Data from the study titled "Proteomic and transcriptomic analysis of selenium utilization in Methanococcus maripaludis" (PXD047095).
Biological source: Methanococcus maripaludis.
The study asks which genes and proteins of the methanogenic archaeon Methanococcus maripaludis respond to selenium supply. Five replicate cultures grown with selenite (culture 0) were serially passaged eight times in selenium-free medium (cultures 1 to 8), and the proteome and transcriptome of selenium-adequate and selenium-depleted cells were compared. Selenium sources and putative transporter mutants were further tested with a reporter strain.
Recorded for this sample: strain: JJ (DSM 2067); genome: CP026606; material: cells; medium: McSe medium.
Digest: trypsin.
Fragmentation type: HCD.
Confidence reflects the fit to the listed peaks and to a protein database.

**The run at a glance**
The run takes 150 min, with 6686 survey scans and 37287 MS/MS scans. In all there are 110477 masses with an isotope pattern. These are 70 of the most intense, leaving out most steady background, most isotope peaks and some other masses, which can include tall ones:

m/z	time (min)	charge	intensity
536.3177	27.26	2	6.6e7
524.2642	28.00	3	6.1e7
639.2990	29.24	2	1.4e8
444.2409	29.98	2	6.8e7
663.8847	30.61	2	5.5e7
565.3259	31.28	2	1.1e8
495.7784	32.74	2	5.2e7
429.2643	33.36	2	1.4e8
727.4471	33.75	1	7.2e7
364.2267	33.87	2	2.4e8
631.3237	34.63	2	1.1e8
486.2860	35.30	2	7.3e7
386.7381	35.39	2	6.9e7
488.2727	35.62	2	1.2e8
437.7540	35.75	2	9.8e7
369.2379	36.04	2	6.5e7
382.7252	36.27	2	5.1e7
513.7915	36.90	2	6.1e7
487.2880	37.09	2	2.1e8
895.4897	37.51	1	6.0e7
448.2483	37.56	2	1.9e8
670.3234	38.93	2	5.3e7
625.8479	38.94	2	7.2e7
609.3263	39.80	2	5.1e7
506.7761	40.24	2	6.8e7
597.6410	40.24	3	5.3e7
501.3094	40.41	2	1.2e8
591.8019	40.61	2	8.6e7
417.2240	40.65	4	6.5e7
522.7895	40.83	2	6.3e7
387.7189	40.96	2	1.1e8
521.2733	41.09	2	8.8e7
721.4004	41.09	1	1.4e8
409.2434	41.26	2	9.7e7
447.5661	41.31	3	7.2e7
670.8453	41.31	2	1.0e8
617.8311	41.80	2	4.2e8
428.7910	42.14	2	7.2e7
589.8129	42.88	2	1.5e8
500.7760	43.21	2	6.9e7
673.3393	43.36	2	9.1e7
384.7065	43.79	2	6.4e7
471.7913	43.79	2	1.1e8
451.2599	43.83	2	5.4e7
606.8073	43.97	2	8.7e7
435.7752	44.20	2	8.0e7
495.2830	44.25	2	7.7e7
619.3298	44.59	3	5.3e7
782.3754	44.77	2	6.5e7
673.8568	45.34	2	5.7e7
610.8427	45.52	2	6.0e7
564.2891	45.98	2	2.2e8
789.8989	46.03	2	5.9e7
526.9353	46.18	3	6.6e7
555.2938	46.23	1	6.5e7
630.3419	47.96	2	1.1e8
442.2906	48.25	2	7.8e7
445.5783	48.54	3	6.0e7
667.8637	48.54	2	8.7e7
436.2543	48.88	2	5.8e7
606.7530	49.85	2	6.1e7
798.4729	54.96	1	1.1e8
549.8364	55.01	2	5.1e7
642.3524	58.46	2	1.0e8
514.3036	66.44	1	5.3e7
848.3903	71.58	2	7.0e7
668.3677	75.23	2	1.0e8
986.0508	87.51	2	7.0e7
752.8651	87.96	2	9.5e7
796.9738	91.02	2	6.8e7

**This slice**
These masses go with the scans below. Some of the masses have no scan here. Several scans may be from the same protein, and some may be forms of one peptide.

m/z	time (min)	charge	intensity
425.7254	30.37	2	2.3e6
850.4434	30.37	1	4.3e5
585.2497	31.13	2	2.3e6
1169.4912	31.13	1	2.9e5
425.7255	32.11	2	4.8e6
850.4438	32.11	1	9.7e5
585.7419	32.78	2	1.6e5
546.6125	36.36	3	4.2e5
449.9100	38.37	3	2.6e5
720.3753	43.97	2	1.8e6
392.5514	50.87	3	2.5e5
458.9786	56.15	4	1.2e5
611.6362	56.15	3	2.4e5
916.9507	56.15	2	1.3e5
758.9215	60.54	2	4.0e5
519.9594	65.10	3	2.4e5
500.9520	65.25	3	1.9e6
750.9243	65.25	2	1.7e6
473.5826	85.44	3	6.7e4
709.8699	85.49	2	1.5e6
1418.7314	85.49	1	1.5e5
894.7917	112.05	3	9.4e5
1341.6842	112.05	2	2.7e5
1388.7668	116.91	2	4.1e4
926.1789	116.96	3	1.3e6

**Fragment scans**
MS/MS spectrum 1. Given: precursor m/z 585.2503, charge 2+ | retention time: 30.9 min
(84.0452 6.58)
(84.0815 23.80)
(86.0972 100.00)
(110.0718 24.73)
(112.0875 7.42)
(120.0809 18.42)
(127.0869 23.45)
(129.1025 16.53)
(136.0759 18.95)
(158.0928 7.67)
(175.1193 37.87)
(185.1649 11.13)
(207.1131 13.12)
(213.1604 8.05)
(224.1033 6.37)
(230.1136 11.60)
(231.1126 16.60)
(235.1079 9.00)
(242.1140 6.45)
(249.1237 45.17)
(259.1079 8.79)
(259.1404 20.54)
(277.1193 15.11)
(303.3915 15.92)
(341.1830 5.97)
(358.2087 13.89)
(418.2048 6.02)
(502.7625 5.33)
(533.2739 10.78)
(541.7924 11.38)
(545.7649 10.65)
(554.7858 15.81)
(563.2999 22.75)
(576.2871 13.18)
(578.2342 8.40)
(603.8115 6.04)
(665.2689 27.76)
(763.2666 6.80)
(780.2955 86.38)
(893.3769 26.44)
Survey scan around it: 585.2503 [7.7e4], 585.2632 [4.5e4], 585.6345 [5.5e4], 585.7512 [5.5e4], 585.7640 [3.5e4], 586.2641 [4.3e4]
Assigned peaks:
m/z 84.0452: imm E-H2O
m/z 86.0972: imm L/I
m/z 112.0875: imm R-NH3
m/z 120.0809: imm F
m/z 158.0928: y1-NH3
m/z 175.1193: y1
m/z 249.1237: a2
m/z 259.1079: b2-H2O
m/z 277.1193: b2
m/z 418.2048: y3
m/z 578.2342: y4
m/z 665.2689: y5
m/z 763.2666: y6-NH3
m/z 780.2955: y6
m/z 893.3769: y7
First choice: EFIDSC(cam)NER
Certainty: 99%
Source protein: Fibrillarin-like rRNA/tRNA 2'-O-methyltransferase (flpA, Q6LZM7)

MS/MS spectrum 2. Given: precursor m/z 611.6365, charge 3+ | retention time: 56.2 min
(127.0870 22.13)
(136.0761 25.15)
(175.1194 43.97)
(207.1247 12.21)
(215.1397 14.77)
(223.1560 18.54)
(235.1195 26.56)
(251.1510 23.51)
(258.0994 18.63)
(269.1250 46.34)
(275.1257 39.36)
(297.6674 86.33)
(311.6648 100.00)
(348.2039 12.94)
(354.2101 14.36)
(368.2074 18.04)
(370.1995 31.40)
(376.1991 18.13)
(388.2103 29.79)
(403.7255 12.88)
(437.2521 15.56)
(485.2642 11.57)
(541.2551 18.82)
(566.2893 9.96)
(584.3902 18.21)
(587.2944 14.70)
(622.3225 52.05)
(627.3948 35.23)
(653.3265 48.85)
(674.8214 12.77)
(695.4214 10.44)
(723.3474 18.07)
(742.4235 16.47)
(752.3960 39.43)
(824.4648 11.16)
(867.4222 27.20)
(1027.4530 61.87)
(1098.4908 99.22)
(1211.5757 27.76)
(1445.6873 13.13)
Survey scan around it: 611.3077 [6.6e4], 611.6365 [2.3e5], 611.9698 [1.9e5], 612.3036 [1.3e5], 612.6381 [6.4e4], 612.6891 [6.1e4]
Assigned peaks:
m/z 136.0761: imm Y
m/z 175.1194: y1
m/z 207.1247: int. PH-CO
m/z 223.1560: int. HL-CO
m/z 235.1195: int. PH
m/z 251.1510: int. HL
m/z 275.1257: b2
m/z 311.6648: b5^2
m/z 348.2039: int. HLP
m/z 368.2074: b6^2
m/z 370.1995: b3-H2O
m/z 388.2103: b3
m/z 403.7255: b7^2
m/z 437.2521: y3
m/z 485.2642: b4
m/z 541.2551: b9^2
m/z 566.2893: y4
m/z 622.3225: b5
m/z 653.3265: y5
m/z 674.8214: y11^2
m/z 723.3474: y12^2
m/z 752.3960: y6
m/z 867.4222: y7
m/z 1027.4530: y8
m/z 1098.4908: y9
m/z 1211.5757: y10
m/z 1445.6873: y12
First choice: HHLPHIAC(cam)DVSEYVR
Certainty: 99%
Source protein: Methyl-coenzyme M reductase operon protein C (HNP85_001843, A0A2L1C9H0)

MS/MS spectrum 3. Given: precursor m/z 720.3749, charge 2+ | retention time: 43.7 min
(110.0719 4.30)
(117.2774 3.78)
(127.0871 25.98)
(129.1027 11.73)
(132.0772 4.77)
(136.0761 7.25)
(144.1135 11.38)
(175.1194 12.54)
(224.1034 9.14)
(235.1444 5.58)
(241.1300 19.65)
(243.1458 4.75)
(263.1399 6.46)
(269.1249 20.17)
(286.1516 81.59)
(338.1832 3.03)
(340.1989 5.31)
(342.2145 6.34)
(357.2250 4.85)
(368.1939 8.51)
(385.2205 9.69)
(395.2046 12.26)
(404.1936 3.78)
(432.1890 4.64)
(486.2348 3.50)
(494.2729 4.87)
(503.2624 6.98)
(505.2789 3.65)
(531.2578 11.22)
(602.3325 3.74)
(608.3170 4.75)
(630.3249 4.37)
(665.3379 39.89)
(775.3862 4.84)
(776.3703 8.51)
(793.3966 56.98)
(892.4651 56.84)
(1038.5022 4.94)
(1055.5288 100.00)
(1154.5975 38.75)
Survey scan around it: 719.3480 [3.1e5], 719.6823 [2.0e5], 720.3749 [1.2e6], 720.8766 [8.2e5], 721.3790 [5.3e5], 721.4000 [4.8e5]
Assigned peaks:
m/z 136.0761: imm Y
m/z 175.1194: y1
m/z 235.1444: int. VY-CO
m/z 263.1399: int. VY
m/z 269.1249: b3-NH3
m/z 286.1516: b3
m/z 338.1832: y2
m/z 357.2250: a4
m/z 368.1939: b4-NH3
m/z 385.2205: b4
m/z 395.2046: y3
m/z 494.2729: y4
m/z 531.2578: b5-NH3
m/z 608.3170: y5
m/z 630.3249: b6-NH3
m/z 665.3379: y6
m/z 776.3703: y7-NH3
m/z 793.3966: y7
m/z 892.4651: y8
m/z 1038.5022: y9-NH3
m/z 1055.5288: y9
m/z 1154.5975: y10
First choice: GGK(carb)VYVQGNVGYR
Certainty: 85%
Other contenders: other 15%
Source protein: GXGXG motif protein (MMJJ_10120, A0A2L1CAL6)

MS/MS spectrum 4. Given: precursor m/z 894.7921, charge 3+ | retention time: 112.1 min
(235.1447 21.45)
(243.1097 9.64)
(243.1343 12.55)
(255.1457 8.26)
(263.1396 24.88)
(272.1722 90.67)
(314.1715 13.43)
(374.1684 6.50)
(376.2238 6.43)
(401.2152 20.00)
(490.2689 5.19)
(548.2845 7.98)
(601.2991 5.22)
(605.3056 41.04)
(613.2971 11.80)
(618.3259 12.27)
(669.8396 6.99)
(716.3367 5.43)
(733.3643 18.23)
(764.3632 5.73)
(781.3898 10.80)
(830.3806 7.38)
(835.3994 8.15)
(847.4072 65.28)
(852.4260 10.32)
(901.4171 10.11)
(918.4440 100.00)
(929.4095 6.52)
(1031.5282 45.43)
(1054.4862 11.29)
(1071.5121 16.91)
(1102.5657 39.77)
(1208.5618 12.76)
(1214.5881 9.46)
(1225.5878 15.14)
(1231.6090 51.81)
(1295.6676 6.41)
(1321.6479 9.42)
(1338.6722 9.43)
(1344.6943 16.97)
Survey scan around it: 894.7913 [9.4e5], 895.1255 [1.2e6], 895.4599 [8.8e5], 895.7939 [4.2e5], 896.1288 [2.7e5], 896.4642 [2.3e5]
Assigned peaks:
m/z 235.1447: a2
m/z 243.1097: int. NQ
m/z 243.1343: int. IE
m/z 255.1457: y2-NH3
m/z 263.1396: b2
m/z 272.1722: y2
m/z 314.1715: int. IEA
m/z 374.1684: int. SDK(carb)
m/z 376.2238: b3
m/z 401.2152: y3
m/z 490.2689: b4
m/z 548.2845: y4
m/z 601.2991: b5-NH3
m/z 605.3056: y5
m/z 613.2971: b10^2
m/z 618.3259: b5
m/z 669.8396: b11^2
m/z 716.3367: y6-NH3
m/z 733.3643: y6
m/z 764.3632: b6-NH3
m/z 781.3898: b6
m/z 830.3806: y7-NH3
m/z 835.3994: b7-NH3
m/z 847.4072: y7
m/z 852.4260: b7
m/z 901.4171: y8-NH3
m/z 918.4440: y8
m/z 1031.5282: y9
m/z 1054.4862: b9
m/z 1102.5657: y10
m/z 1208.5618: b10-NH3
m/z 1214.5881: y11-NH3
m/z 1225.5878: b10
m/z 1231.6090: y11
m/z 1321.6479: b11-NH3
m/z 1338.6722: b11
m/z 1344.6943: y12
First choice: VYLNQYASDK(carb)LIEAIANQGFEPR
Certainty: 90%
Source protein: Uncharacterized protein (TIGR00288 family) (HNP88_001125, A0A7J9PAW5)

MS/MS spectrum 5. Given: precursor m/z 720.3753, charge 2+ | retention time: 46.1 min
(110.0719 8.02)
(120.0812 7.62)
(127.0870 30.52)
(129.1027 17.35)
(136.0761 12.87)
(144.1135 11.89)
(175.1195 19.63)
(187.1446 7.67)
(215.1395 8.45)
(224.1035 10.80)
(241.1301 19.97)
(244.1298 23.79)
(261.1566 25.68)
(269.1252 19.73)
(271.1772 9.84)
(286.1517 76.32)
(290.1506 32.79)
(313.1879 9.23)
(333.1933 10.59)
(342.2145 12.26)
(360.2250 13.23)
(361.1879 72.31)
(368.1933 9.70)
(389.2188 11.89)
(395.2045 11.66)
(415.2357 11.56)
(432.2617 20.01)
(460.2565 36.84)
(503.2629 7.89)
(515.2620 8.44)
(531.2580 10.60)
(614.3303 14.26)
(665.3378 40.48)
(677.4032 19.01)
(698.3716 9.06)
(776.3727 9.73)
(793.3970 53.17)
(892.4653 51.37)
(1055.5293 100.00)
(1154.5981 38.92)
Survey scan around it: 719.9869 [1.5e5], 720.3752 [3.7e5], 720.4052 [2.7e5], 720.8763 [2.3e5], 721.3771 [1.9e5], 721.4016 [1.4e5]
The same precursor as scan 3, but 2 min later. The peaks in common include scan 3's b3, y1, y3, y6, y7, y8, y9 and y10.
Assigned peaks:
m/z 136.0761: imm Y
m/z 175.1195: y1
m/z 269.1252: b3-NH3
m/z 271.1772: int. K(carb)V
m/z 286.1517: b3
m/z 368.1933: b4-NH3
m/z 395.2045: y3
m/z 531.2580: b5-NH3
m/z 665.3378: y6
m/z 776.3727: y7-NH3
m/z 793.3970: y7
m/z 892.4653: y8
m/z 1055.5293: y9
m/z 1154.5981: y10
First choice: GGK(carb)VYVQGNVGYR
Certainty: 85%
Other contenders: other 15%
Source protein: GXGXG motif protein (MMJJ_10120, A0A2L1CAL6)

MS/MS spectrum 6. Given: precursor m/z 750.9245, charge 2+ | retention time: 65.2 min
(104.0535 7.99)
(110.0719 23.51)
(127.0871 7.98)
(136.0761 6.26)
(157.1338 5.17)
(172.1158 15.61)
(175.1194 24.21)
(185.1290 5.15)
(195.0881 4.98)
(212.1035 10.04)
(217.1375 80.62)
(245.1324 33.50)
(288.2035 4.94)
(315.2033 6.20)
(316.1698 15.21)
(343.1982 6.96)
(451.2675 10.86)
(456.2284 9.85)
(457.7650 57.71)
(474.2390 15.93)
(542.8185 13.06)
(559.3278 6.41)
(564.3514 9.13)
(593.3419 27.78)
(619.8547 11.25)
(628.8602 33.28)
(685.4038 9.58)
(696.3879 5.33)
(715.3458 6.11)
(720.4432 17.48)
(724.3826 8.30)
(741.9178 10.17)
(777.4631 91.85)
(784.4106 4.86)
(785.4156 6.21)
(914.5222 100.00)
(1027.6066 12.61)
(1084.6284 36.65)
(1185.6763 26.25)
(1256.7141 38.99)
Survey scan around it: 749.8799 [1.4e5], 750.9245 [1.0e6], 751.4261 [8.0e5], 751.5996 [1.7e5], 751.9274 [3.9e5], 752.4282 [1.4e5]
Assigned peaks:
m/z 104.0535: imm M
m/z 110.0719: imm H
m/z 136.0761: imm Y
m/z 157.1338: int. IA-CO
m/z 175.1194: y1
m/z 185.1290: int. IA
m/z 195.0881: int. HG
m/z 217.1375: a2
m/z 245.1324: b2
m/z 288.2035: y2
m/z 316.1698: b3
m/z 343.1982: int. IATG
m/z 451.2675: y3
m/z 456.2284: b5-H2O
m/z 457.7650: y8^2
m/z 474.2390: b5
m/z 542.8185: y10^2
m/z 564.3514: y4
m/z 593.3419: y11^2
m/z 619.8547: y12-H2O^2
m/z 628.8602: y12^2
m/z 685.4038: y13^2
m/z 696.3879: a7
m/z 720.4432: y6
m/z 724.3826: b7
m/z 741.9178: prec-H2O^2
m/z 777.4631: y7
m/z 914.5222: y8
m/z 1027.6066: y9
m/z 1084.6284: y10
m/z 1185.6763: y11
m/z 1256.7141: y12
First choice: MIATGIHGGVIYIR
Certainty: 99%
Source protein: GXGXG motif protein (MMJJ_10120, A0A2L1CAL6)

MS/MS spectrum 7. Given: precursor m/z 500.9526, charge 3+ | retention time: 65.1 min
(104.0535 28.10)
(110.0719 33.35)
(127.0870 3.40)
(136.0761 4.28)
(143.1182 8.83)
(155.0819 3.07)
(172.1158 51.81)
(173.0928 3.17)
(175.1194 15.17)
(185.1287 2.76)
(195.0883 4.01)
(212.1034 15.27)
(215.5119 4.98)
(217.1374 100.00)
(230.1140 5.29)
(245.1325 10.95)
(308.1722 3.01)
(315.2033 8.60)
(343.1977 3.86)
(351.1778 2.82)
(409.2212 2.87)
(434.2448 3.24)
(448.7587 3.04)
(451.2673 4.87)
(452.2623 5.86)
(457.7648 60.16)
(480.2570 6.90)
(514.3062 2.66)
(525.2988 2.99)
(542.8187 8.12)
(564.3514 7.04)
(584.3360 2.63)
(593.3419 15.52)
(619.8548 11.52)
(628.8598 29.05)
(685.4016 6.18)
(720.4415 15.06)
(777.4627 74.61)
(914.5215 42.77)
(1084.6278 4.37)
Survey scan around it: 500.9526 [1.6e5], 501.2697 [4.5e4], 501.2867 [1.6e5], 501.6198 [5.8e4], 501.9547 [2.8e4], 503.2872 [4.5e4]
Same neutral mass as scan 6, in a different charge state and at about the same time. Recurring here: scan 6's y7, y8, y8^2, y10, y10^2, y11^2, y12^2 and y13^2.
Assigned peaks:
m/z 104.0535: imm M
m/z 110.0719: imm H
m/z 136.0761: imm Y
m/z 155.0819: int. AT-H2O
m/z 173.0928: int. AT
m/z 175.1194: y1
m/z 185.1287: int. IA
m/z 195.0883: int. HG
m/z 212.1034: int. ATG-H2O
m/z 217.1374: a2
m/z 230.1140: int. ATG
m/z 245.1325: b2
m/z 308.1722: int. GIH
m/z 343.1977: int. IATG
m/z 351.1778: int. HGGV
m/z 409.2212: int. TGIH
m/z 434.2448: y3-NH3
m/z 451.2673: y3
m/z 457.7648: y8^2
m/z 514.3062: y9^2
m/z 542.8187: y10^2
m/z 564.3514: y4
m/z 584.3360: y11-H2O^2
m/z 593.3419: y11^2
m/z 619.8548: y12-H2O^2
m/z 628.8598: y12^2
m/z 685.4016: y13^2
m/z 720.4415: y6
m/z 777.4627: y7
m/z 914.5215: y8
m/z 1084.6278: y10
First choice: MIATGIHGGVIYIR
Certainty: 99%
Source protein: GXGXG motif protein (MMJJ_10120, A0A2L1CAL6)

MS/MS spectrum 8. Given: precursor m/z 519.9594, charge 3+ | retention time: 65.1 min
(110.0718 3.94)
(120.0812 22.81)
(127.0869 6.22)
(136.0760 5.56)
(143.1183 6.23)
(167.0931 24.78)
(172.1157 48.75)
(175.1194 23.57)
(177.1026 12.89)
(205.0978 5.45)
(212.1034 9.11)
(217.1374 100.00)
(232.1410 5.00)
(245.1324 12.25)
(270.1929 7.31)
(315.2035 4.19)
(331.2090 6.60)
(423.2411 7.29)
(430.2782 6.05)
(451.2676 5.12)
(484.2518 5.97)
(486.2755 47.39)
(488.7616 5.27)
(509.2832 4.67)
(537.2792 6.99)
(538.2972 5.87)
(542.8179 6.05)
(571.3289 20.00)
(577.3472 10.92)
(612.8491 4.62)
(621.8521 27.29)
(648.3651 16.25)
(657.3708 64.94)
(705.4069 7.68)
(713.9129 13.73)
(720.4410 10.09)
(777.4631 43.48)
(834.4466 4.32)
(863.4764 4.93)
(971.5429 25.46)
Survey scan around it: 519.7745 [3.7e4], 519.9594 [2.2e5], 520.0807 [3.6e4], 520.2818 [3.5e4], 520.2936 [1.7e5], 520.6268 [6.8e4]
Compared with scan 7, this peptide measures about 57.02 Da heavier. Shared peaks include that scan's b2, y1, y3, y6 and y7. Moved by the same mass, divided by the ion's charge: that scan's y8 to 971.5429, y8^2 to 486.2755, y9^2 to 542.8179, y10^2 to 571.3289, y11^2 to 621.8521.
Assigned peaks:
m/z 110.0718: imm H
m/z 136.0760: imm Y
m/z 175.1194: y1
m/z 217.1374: a2
m/z 245.1324: b2
m/z 270.1929: y2-H2O
m/z 451.2676: y3
m/z 486.2755: y8^2
m/z 542.8179: y9^2
m/z 571.3289: y10^2
m/z 612.8491: y11-H2O^2
m/z 621.8521: y11^2
m/z 648.3651: y12-H2O^2
m/z 657.3708: y12^2
m/z 705.4069: y13-NH3^2
m/z 713.9129: y13^2
m/z 720.4410: y6
m/z 777.4631: y7
m/z 971.5429: y8
First choice: MIATGIH(cam)GGVIYIR
Certainty: 75%
Other contenders: other 25%
Source protein: GXGXG motif protein (MMJJ_10120, A0A2L1CAL6), if the peptide is right

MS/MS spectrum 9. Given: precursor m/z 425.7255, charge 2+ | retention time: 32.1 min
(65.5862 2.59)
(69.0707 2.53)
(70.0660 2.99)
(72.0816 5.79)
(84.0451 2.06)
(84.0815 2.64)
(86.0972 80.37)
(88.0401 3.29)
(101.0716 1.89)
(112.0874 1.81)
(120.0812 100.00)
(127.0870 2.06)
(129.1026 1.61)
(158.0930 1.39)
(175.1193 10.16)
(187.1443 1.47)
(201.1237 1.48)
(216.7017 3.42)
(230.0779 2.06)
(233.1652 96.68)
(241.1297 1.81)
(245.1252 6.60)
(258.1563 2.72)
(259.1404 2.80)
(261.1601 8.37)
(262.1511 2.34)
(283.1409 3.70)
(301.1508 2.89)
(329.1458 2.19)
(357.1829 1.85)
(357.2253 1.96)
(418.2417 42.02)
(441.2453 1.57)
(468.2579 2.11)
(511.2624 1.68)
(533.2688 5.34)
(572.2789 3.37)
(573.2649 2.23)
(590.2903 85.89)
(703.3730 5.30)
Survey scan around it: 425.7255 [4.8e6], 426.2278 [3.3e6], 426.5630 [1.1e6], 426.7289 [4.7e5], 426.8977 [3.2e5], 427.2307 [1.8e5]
Assigned peaks:
m/z 72.0816: imm V
m/z 86.0972: imm L/I
m/z 112.0874: imm R-NH3
m/z 120.0812: imm F
m/z 158.0930: y1-NH3
m/z 175.1193: y1
m/z 230.0779: int. GN(deam)G
m/z 233.1652: a2
m/z 245.1252: y2-NH3
m/z 261.1601: b2
m/z 262.1511: y2
m/z 329.1458: int. GN(deam)GV
m/z 418.2417: y4
m/z 533.2688: y5
m/z 573.2649: y6-NH3
m/z 590.2903: y6
m/z 703.3730: y7
First choice: FIGN(deam)GVSR
Certainty: 99%
Source protein: GXGXG motif protein (MMJJ_10120, A0A2L1CAL6)

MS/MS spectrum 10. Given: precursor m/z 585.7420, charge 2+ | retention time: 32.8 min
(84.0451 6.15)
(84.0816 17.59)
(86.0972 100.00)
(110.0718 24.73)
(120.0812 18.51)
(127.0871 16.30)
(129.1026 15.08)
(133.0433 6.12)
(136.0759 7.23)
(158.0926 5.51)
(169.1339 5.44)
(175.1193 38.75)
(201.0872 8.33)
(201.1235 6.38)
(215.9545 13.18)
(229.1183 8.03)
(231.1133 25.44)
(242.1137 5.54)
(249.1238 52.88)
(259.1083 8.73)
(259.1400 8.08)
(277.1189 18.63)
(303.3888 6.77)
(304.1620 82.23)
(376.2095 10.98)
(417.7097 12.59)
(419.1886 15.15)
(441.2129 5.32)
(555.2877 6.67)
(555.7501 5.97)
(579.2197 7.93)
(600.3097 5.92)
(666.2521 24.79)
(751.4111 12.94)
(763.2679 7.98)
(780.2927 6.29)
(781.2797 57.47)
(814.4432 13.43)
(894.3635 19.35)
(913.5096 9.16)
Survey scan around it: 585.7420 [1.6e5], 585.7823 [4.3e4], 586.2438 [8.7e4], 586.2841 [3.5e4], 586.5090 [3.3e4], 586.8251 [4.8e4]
Against scan 1, this peptide measures about 0.98 Da heavier. Shared peaks include scan 1's b2 and y1. Moved by the same mass: scan 1's y3 to 419.1886, y4 to 579.2197, y5 to 666.2521, y6 to 781.2797, y7 to 894.3635.
Assigned peaks:
m/z 84.0451: imm E-H2O
m/z 86.0972: imm L/I
m/z 120.0812: imm F
m/z 133.0433: imm C(cam)
m/z 158.0926: y1-NH3
m/z 175.1193: y1
m/z 201.1235: int. ID-CO
m/z 229.1183: int. ID
m/z 249.1238: a2
m/z 259.1083: b2-H2O
m/z 277.1189: b2
m/z 304.1620: y2
m/z 419.1886: y3
m/z 579.2197: y4
m/z 666.2521: y5
m/z 763.2679: y6-H2O
m/z 781.2797: y6
m/z 894.3635: y7
First choice: EFIDSC(cam)N(deam)ER
Certainty: 99%
Source protein: Fibrillarin-like rRNA/tRNA 2'-O-methyltransferase (flpA, Q6LZM7)

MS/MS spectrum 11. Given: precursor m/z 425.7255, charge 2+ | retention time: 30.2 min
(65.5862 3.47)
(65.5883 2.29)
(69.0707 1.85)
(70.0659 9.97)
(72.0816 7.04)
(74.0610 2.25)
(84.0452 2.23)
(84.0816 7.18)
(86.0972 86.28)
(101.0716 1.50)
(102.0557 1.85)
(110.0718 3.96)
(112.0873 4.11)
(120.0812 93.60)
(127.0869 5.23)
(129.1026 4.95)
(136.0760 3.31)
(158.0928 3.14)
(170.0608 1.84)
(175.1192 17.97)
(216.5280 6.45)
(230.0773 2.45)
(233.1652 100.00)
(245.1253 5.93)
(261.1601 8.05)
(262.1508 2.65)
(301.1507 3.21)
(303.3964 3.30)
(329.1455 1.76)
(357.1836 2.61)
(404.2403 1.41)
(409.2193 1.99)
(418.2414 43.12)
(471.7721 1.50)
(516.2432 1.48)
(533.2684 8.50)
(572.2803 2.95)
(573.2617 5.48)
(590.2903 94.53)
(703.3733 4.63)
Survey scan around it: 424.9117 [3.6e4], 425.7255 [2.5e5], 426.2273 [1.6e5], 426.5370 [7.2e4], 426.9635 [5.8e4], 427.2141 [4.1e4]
The same precursor as scan 9, but 2 min earlier. Recurring here: that scan's b2, y1, y2, y4, y5, y6 and y7.
Assigned peaks:
m/z 72.0816: imm V
m/z 86.0972: imm L/I
m/z 112.0873: imm R-NH3
m/z 120.0812: imm F
m/z 158.0928: y1-NH3
m/z 175.1192: y1
m/z 230.0773: int. GN(deam)G
m/z 233.1652: a2
m/z 245.1253: y2-NH3
m/z 261.1601: b2
m/z 262.1508: y2
m/z 329.1455: int. GN(deam)GV
m/z 418.2414: y4
m/z 516.2432: y5-NH3
m/z 533.2684: y5
m/z 573.2617: y6-NH3
m/z 590.2903: y6
m/z 703.3733: y7
First choice: FIGN(deam)GVSR
Certainty: 99%
Source protein: GXGXG motif protein (MMJJ_10120, A0A2L1CAL6)

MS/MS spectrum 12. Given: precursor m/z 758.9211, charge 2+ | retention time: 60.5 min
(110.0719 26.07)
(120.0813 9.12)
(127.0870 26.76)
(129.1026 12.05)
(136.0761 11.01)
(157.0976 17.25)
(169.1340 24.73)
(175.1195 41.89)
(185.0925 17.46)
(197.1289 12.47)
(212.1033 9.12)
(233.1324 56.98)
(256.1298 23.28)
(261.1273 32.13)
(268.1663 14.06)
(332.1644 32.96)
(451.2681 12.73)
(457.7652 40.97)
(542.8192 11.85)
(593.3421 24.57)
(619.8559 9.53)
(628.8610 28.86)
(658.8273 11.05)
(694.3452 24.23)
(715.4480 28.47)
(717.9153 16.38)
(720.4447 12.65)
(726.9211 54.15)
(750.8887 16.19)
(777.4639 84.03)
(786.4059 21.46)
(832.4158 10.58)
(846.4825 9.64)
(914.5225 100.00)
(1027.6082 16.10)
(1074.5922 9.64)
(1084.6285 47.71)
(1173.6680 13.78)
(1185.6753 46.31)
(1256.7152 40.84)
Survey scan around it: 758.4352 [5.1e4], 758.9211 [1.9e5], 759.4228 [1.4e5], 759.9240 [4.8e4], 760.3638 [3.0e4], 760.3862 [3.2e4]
Compared with scan 7, the neutral mass is about 15.99 Da heavier. Shared peaks include that scan's y6, y7, y8, y8^2, y10, y10^2, y11^2 and y12^2. Shifted by that mass: scan 7's b2 to 261.1273.
Assigned peaks:
m/z 110.0719: imm H
m/z 129.1026: int. GV-CO
m/z 136.0761: imm Y
m/z 157.0976: int. GV
m/z 175.1195: y1
m/z 197.1289: b2-CH4SO
m/z 233.1324: a2
m/z 261.1273: b2
m/z 268.1663: b3-CH4SO
m/z 332.1644: b3
m/z 451.2681: y3
m/z 457.7652: y8^2
m/z 542.8192: y10^2
m/z 593.3421: y11^2
m/z 619.8559: y12-H2O^2
m/z 628.8610: y12^2
m/z 720.4447: y6
m/z 726.9211: prec-CH4SO^2
m/z 777.4639: y7
m/z 914.5225: y8
m/z 1027.6082: y9
m/z 1084.6285: y10
m/z 1185.6753: y11
m/z 1256.7152: y12
First choice: M(ox)IATGIHGGVIYIR
Certainty: 99%
Source protein: GXGXG motif protein (MMJJ_10120, A0A2L1CAL6)

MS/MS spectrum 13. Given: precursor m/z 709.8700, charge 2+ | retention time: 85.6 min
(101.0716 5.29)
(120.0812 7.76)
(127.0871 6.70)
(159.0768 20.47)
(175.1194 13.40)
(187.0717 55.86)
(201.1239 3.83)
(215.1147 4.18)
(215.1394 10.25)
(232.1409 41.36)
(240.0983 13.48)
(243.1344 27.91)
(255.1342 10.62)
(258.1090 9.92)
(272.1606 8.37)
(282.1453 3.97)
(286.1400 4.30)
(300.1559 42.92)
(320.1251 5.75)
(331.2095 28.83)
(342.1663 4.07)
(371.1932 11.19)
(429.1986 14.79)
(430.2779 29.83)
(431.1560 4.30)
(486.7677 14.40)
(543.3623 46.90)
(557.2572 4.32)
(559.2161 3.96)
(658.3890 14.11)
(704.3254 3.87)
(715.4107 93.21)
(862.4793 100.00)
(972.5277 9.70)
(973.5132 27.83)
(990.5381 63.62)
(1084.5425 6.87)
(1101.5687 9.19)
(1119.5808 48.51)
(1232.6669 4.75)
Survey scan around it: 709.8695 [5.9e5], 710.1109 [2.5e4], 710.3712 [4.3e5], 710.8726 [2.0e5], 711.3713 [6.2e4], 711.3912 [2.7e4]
Assigned peaks:
m/z 101.0716: imm Q
m/z 120.0812: imm F
m/z 159.0768: a2
m/z 175.1194: y1
m/z 187.0717: b2
m/z 215.1147: y2-NH3
m/z 215.1394: int. LE-CO
m/z 232.1409: y2
m/z 240.0983: int. EQ-H2O
m/z 243.1344: int. LE
m/z 258.1090: int. EQ
m/z 272.1606: a3
m/z 282.1453: b3-H2O
m/z 286.1400: int. GDI
m/z 300.1559: b3
m/z 320.1251: int. FGD
m/z 331.2095: y3
m/z 371.1932: int. LEQ
m/z 429.1986: b4
m/z 430.2779: y4
m/z 486.7677: y9-H2O^2
m/z 543.3623: y5
m/z 557.2572: b5
m/z 658.3890: y6
m/z 704.3254: b6
m/z 715.4107: y7
m/z 862.4793: y8
m/z 972.5277: y9-H2O
m/z 973.5132: y9-NH3
m/z 990.5381: y9
m/z 1101.5687: y10-H2O
m/z 1119.5808: y10
m/z 1232.6669: y11
First choice: DALEQFGDIVVGR
Certainty: 99%
Source protein: Uncharacterized protein (TIGR00288 family) (HNP88_001125, A0A7J9PAW5)

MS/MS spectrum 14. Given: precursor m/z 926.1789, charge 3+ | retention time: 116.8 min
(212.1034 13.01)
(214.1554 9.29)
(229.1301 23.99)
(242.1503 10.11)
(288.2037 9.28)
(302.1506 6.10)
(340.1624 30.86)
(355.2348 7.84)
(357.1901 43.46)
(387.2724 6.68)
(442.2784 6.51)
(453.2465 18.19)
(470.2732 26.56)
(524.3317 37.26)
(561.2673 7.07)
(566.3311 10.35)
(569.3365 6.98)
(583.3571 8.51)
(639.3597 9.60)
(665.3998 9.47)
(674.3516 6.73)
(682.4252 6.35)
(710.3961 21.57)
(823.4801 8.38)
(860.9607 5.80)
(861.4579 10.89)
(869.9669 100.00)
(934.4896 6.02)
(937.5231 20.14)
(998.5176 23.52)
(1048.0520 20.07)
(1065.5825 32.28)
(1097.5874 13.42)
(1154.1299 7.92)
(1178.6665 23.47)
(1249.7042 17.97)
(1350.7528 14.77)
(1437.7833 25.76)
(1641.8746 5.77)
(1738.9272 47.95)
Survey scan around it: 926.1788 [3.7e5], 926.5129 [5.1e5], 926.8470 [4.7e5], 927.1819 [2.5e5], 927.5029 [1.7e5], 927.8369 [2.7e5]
Assigned peaks:
m/z 212.1034: b2-NH3
m/z 214.1554: int. QI-CO
m/z 229.1301: b2
m/z 242.1503: int. QI
m/z 288.2037: y2
m/z 302.1506: int. PGF
m/z 340.1624: b3-NH3
m/z 355.2348: int. QII
m/z 357.1901: b3
m/z 387.2724: y3
m/z 442.2784: a4
m/z 453.2465: b4-NH3
m/z 470.2732: b4
m/z 524.3317: y4
m/z 561.2673: int. PGFSTA
m/z 566.3311: b5-NH3
m/z 583.3571: b5
m/z 639.3597: y5
m/z 665.3998: b6-NH3
m/z 682.4252: b6
m/z 710.3961: y6
m/z 823.4801: y7
m/z 860.9607: y16-H2O^2
m/z 861.4579: y16-NH3^2
m/z 869.9669: y16^2
m/z 934.4896: y17^2
m/z 937.5231: y8
m/z 998.5176: y19^2
m/z 1048.0520: y20^2
m/z 1065.5825: y9
m/z 1097.5874: y21^2
m/z 1154.1299: y22^2
m/z 1178.6665: y10
m/z 1249.7042: y11
m/z 1350.7528: y12
m/z 1437.7833: y13
m/z 1641.8746: y15
m/z 1738.9272: y16
First choice: GK(carb)QIIVVGAEPGFSTAIQNIADHVIR
Certainty: 85%
Other contenders: (carb)-GKQIIVVGAEPGFSTAIQNIADHVIR 5%
Source protein: Uncharacterized protein (TIGR00288 family) (HNP88_001125, A0A7J9PAW5)

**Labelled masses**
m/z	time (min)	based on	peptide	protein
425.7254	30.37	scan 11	FIGN(deam)GVSR	GXGXG motif protein (A0A2L1CAL6)
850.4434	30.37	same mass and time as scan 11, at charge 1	FIGN(deam)GVSR	GXGXG motif protein (A0A2L1CAL6)
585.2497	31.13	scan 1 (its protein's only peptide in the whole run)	EFIDSC(cam)NER	flpA (rests on one peptide)
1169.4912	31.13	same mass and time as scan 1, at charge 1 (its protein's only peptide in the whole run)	EFIDSC(cam)NER	flpA (rests on one peptide)
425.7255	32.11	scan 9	FIGN(deam)GVSR	GXGXG motif protein (A0A2L1CAL6)
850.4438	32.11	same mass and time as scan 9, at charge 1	FIGN(deam)GVSR	GXGXG motif protein (A0A2L1CAL6)
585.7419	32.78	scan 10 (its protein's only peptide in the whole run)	EFIDSC(cam)N(deam)ER	flpA (rests on one peptide)
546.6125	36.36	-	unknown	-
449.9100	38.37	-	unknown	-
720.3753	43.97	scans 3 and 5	GGK(carb)VYVQGNVGYR	GXGXG motif protein (A0A2L1CAL6)
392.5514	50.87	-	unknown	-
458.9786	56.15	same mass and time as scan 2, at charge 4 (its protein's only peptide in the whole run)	HHLPHIAC(cam)DVSEYVR	Methyl-coenzyme M reductase operon protein C (A0A2L1C9H0) (rests on one peptide)
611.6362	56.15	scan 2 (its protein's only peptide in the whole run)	HHLPHIAC(cam)DVSEYVR	Methyl-coenzyme M reductase operon protein C (A0A2L1C9H0) (rests on one peptide)
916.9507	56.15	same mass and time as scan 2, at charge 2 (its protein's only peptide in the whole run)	HHLPHIAC(cam)DVSEYVR	Methyl-coenzyme M reductase operon protein C (A0A2L1C9H0) (rests on one peptide)
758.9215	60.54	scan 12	M(ox)IATGIHGGVIYIR	GXGXG motif protein (A0A2L1CAL6)
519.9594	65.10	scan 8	MIATGIH(cam)GGVIYIR (uncertain)	GXGXG motif protein (A0A2L1CAL6), if the peptide is right
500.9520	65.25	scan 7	MIATGIHGGVIYIR	GXGXG motif protein (A0A2L1CAL6)
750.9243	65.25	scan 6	MIATGIHGGVIYIR	GXGXG motif protein (A0A2L1CAL6)
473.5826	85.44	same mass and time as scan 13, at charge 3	DALEQFGDIVVGR	Uncharacterized protein (TIGR00288 family) (A0A7J9PAW5)
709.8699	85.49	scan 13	DALEQFGDIVVGR	Uncharacterized protein (TIGR00288 family) (A0A7J9PAW5)
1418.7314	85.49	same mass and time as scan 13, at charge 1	DALEQFGDIVVGR	Uncharacterized protein (TIGR00288 family) (A0A7J9PAW5)
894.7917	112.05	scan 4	VYLNQYASDK(carb)LIEAIANQGFEPR	Uncharacterized protein (TIGR00288 family) (A0A7J9PAW5)
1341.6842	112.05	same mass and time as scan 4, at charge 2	VYLNQYASDK(carb)LIEAIANQGFEPR	Uncharacterized protein (TIGR00288 family) (A0A7J9PAW5)
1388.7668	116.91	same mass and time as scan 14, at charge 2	GK(carb)QIIVVGAEPGFSTAIQNIADHVIR (site uncertain)	Uncharacterized protein (TIGR00288 family) (A0A7J9PAW5)
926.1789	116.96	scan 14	GK(carb)QIIVVGAEPGFSTAIQNIADHVIR (site uncertain)	Uncharacterized protein (TIGR00288 family) (A0A7J9PAW5)

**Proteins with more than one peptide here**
- Scans 3, 5, 6, 7, 9, 11 and 12: 3 peptides of GXGXG motif protein (MMJJ_10120, A0A2L1CAL6). These scans cover residues 50-57, 116-128 and 179-192 of its 263 residues. Scan 8 may belong here too.
- Scans 4, 13 and 14: 3 peptides of Uncharacterized protein (TIGR00288 family) (HNP88_001125, A0A7J9PAW5). These scans cover residues 46-81 and 127-152 of its 215 residues.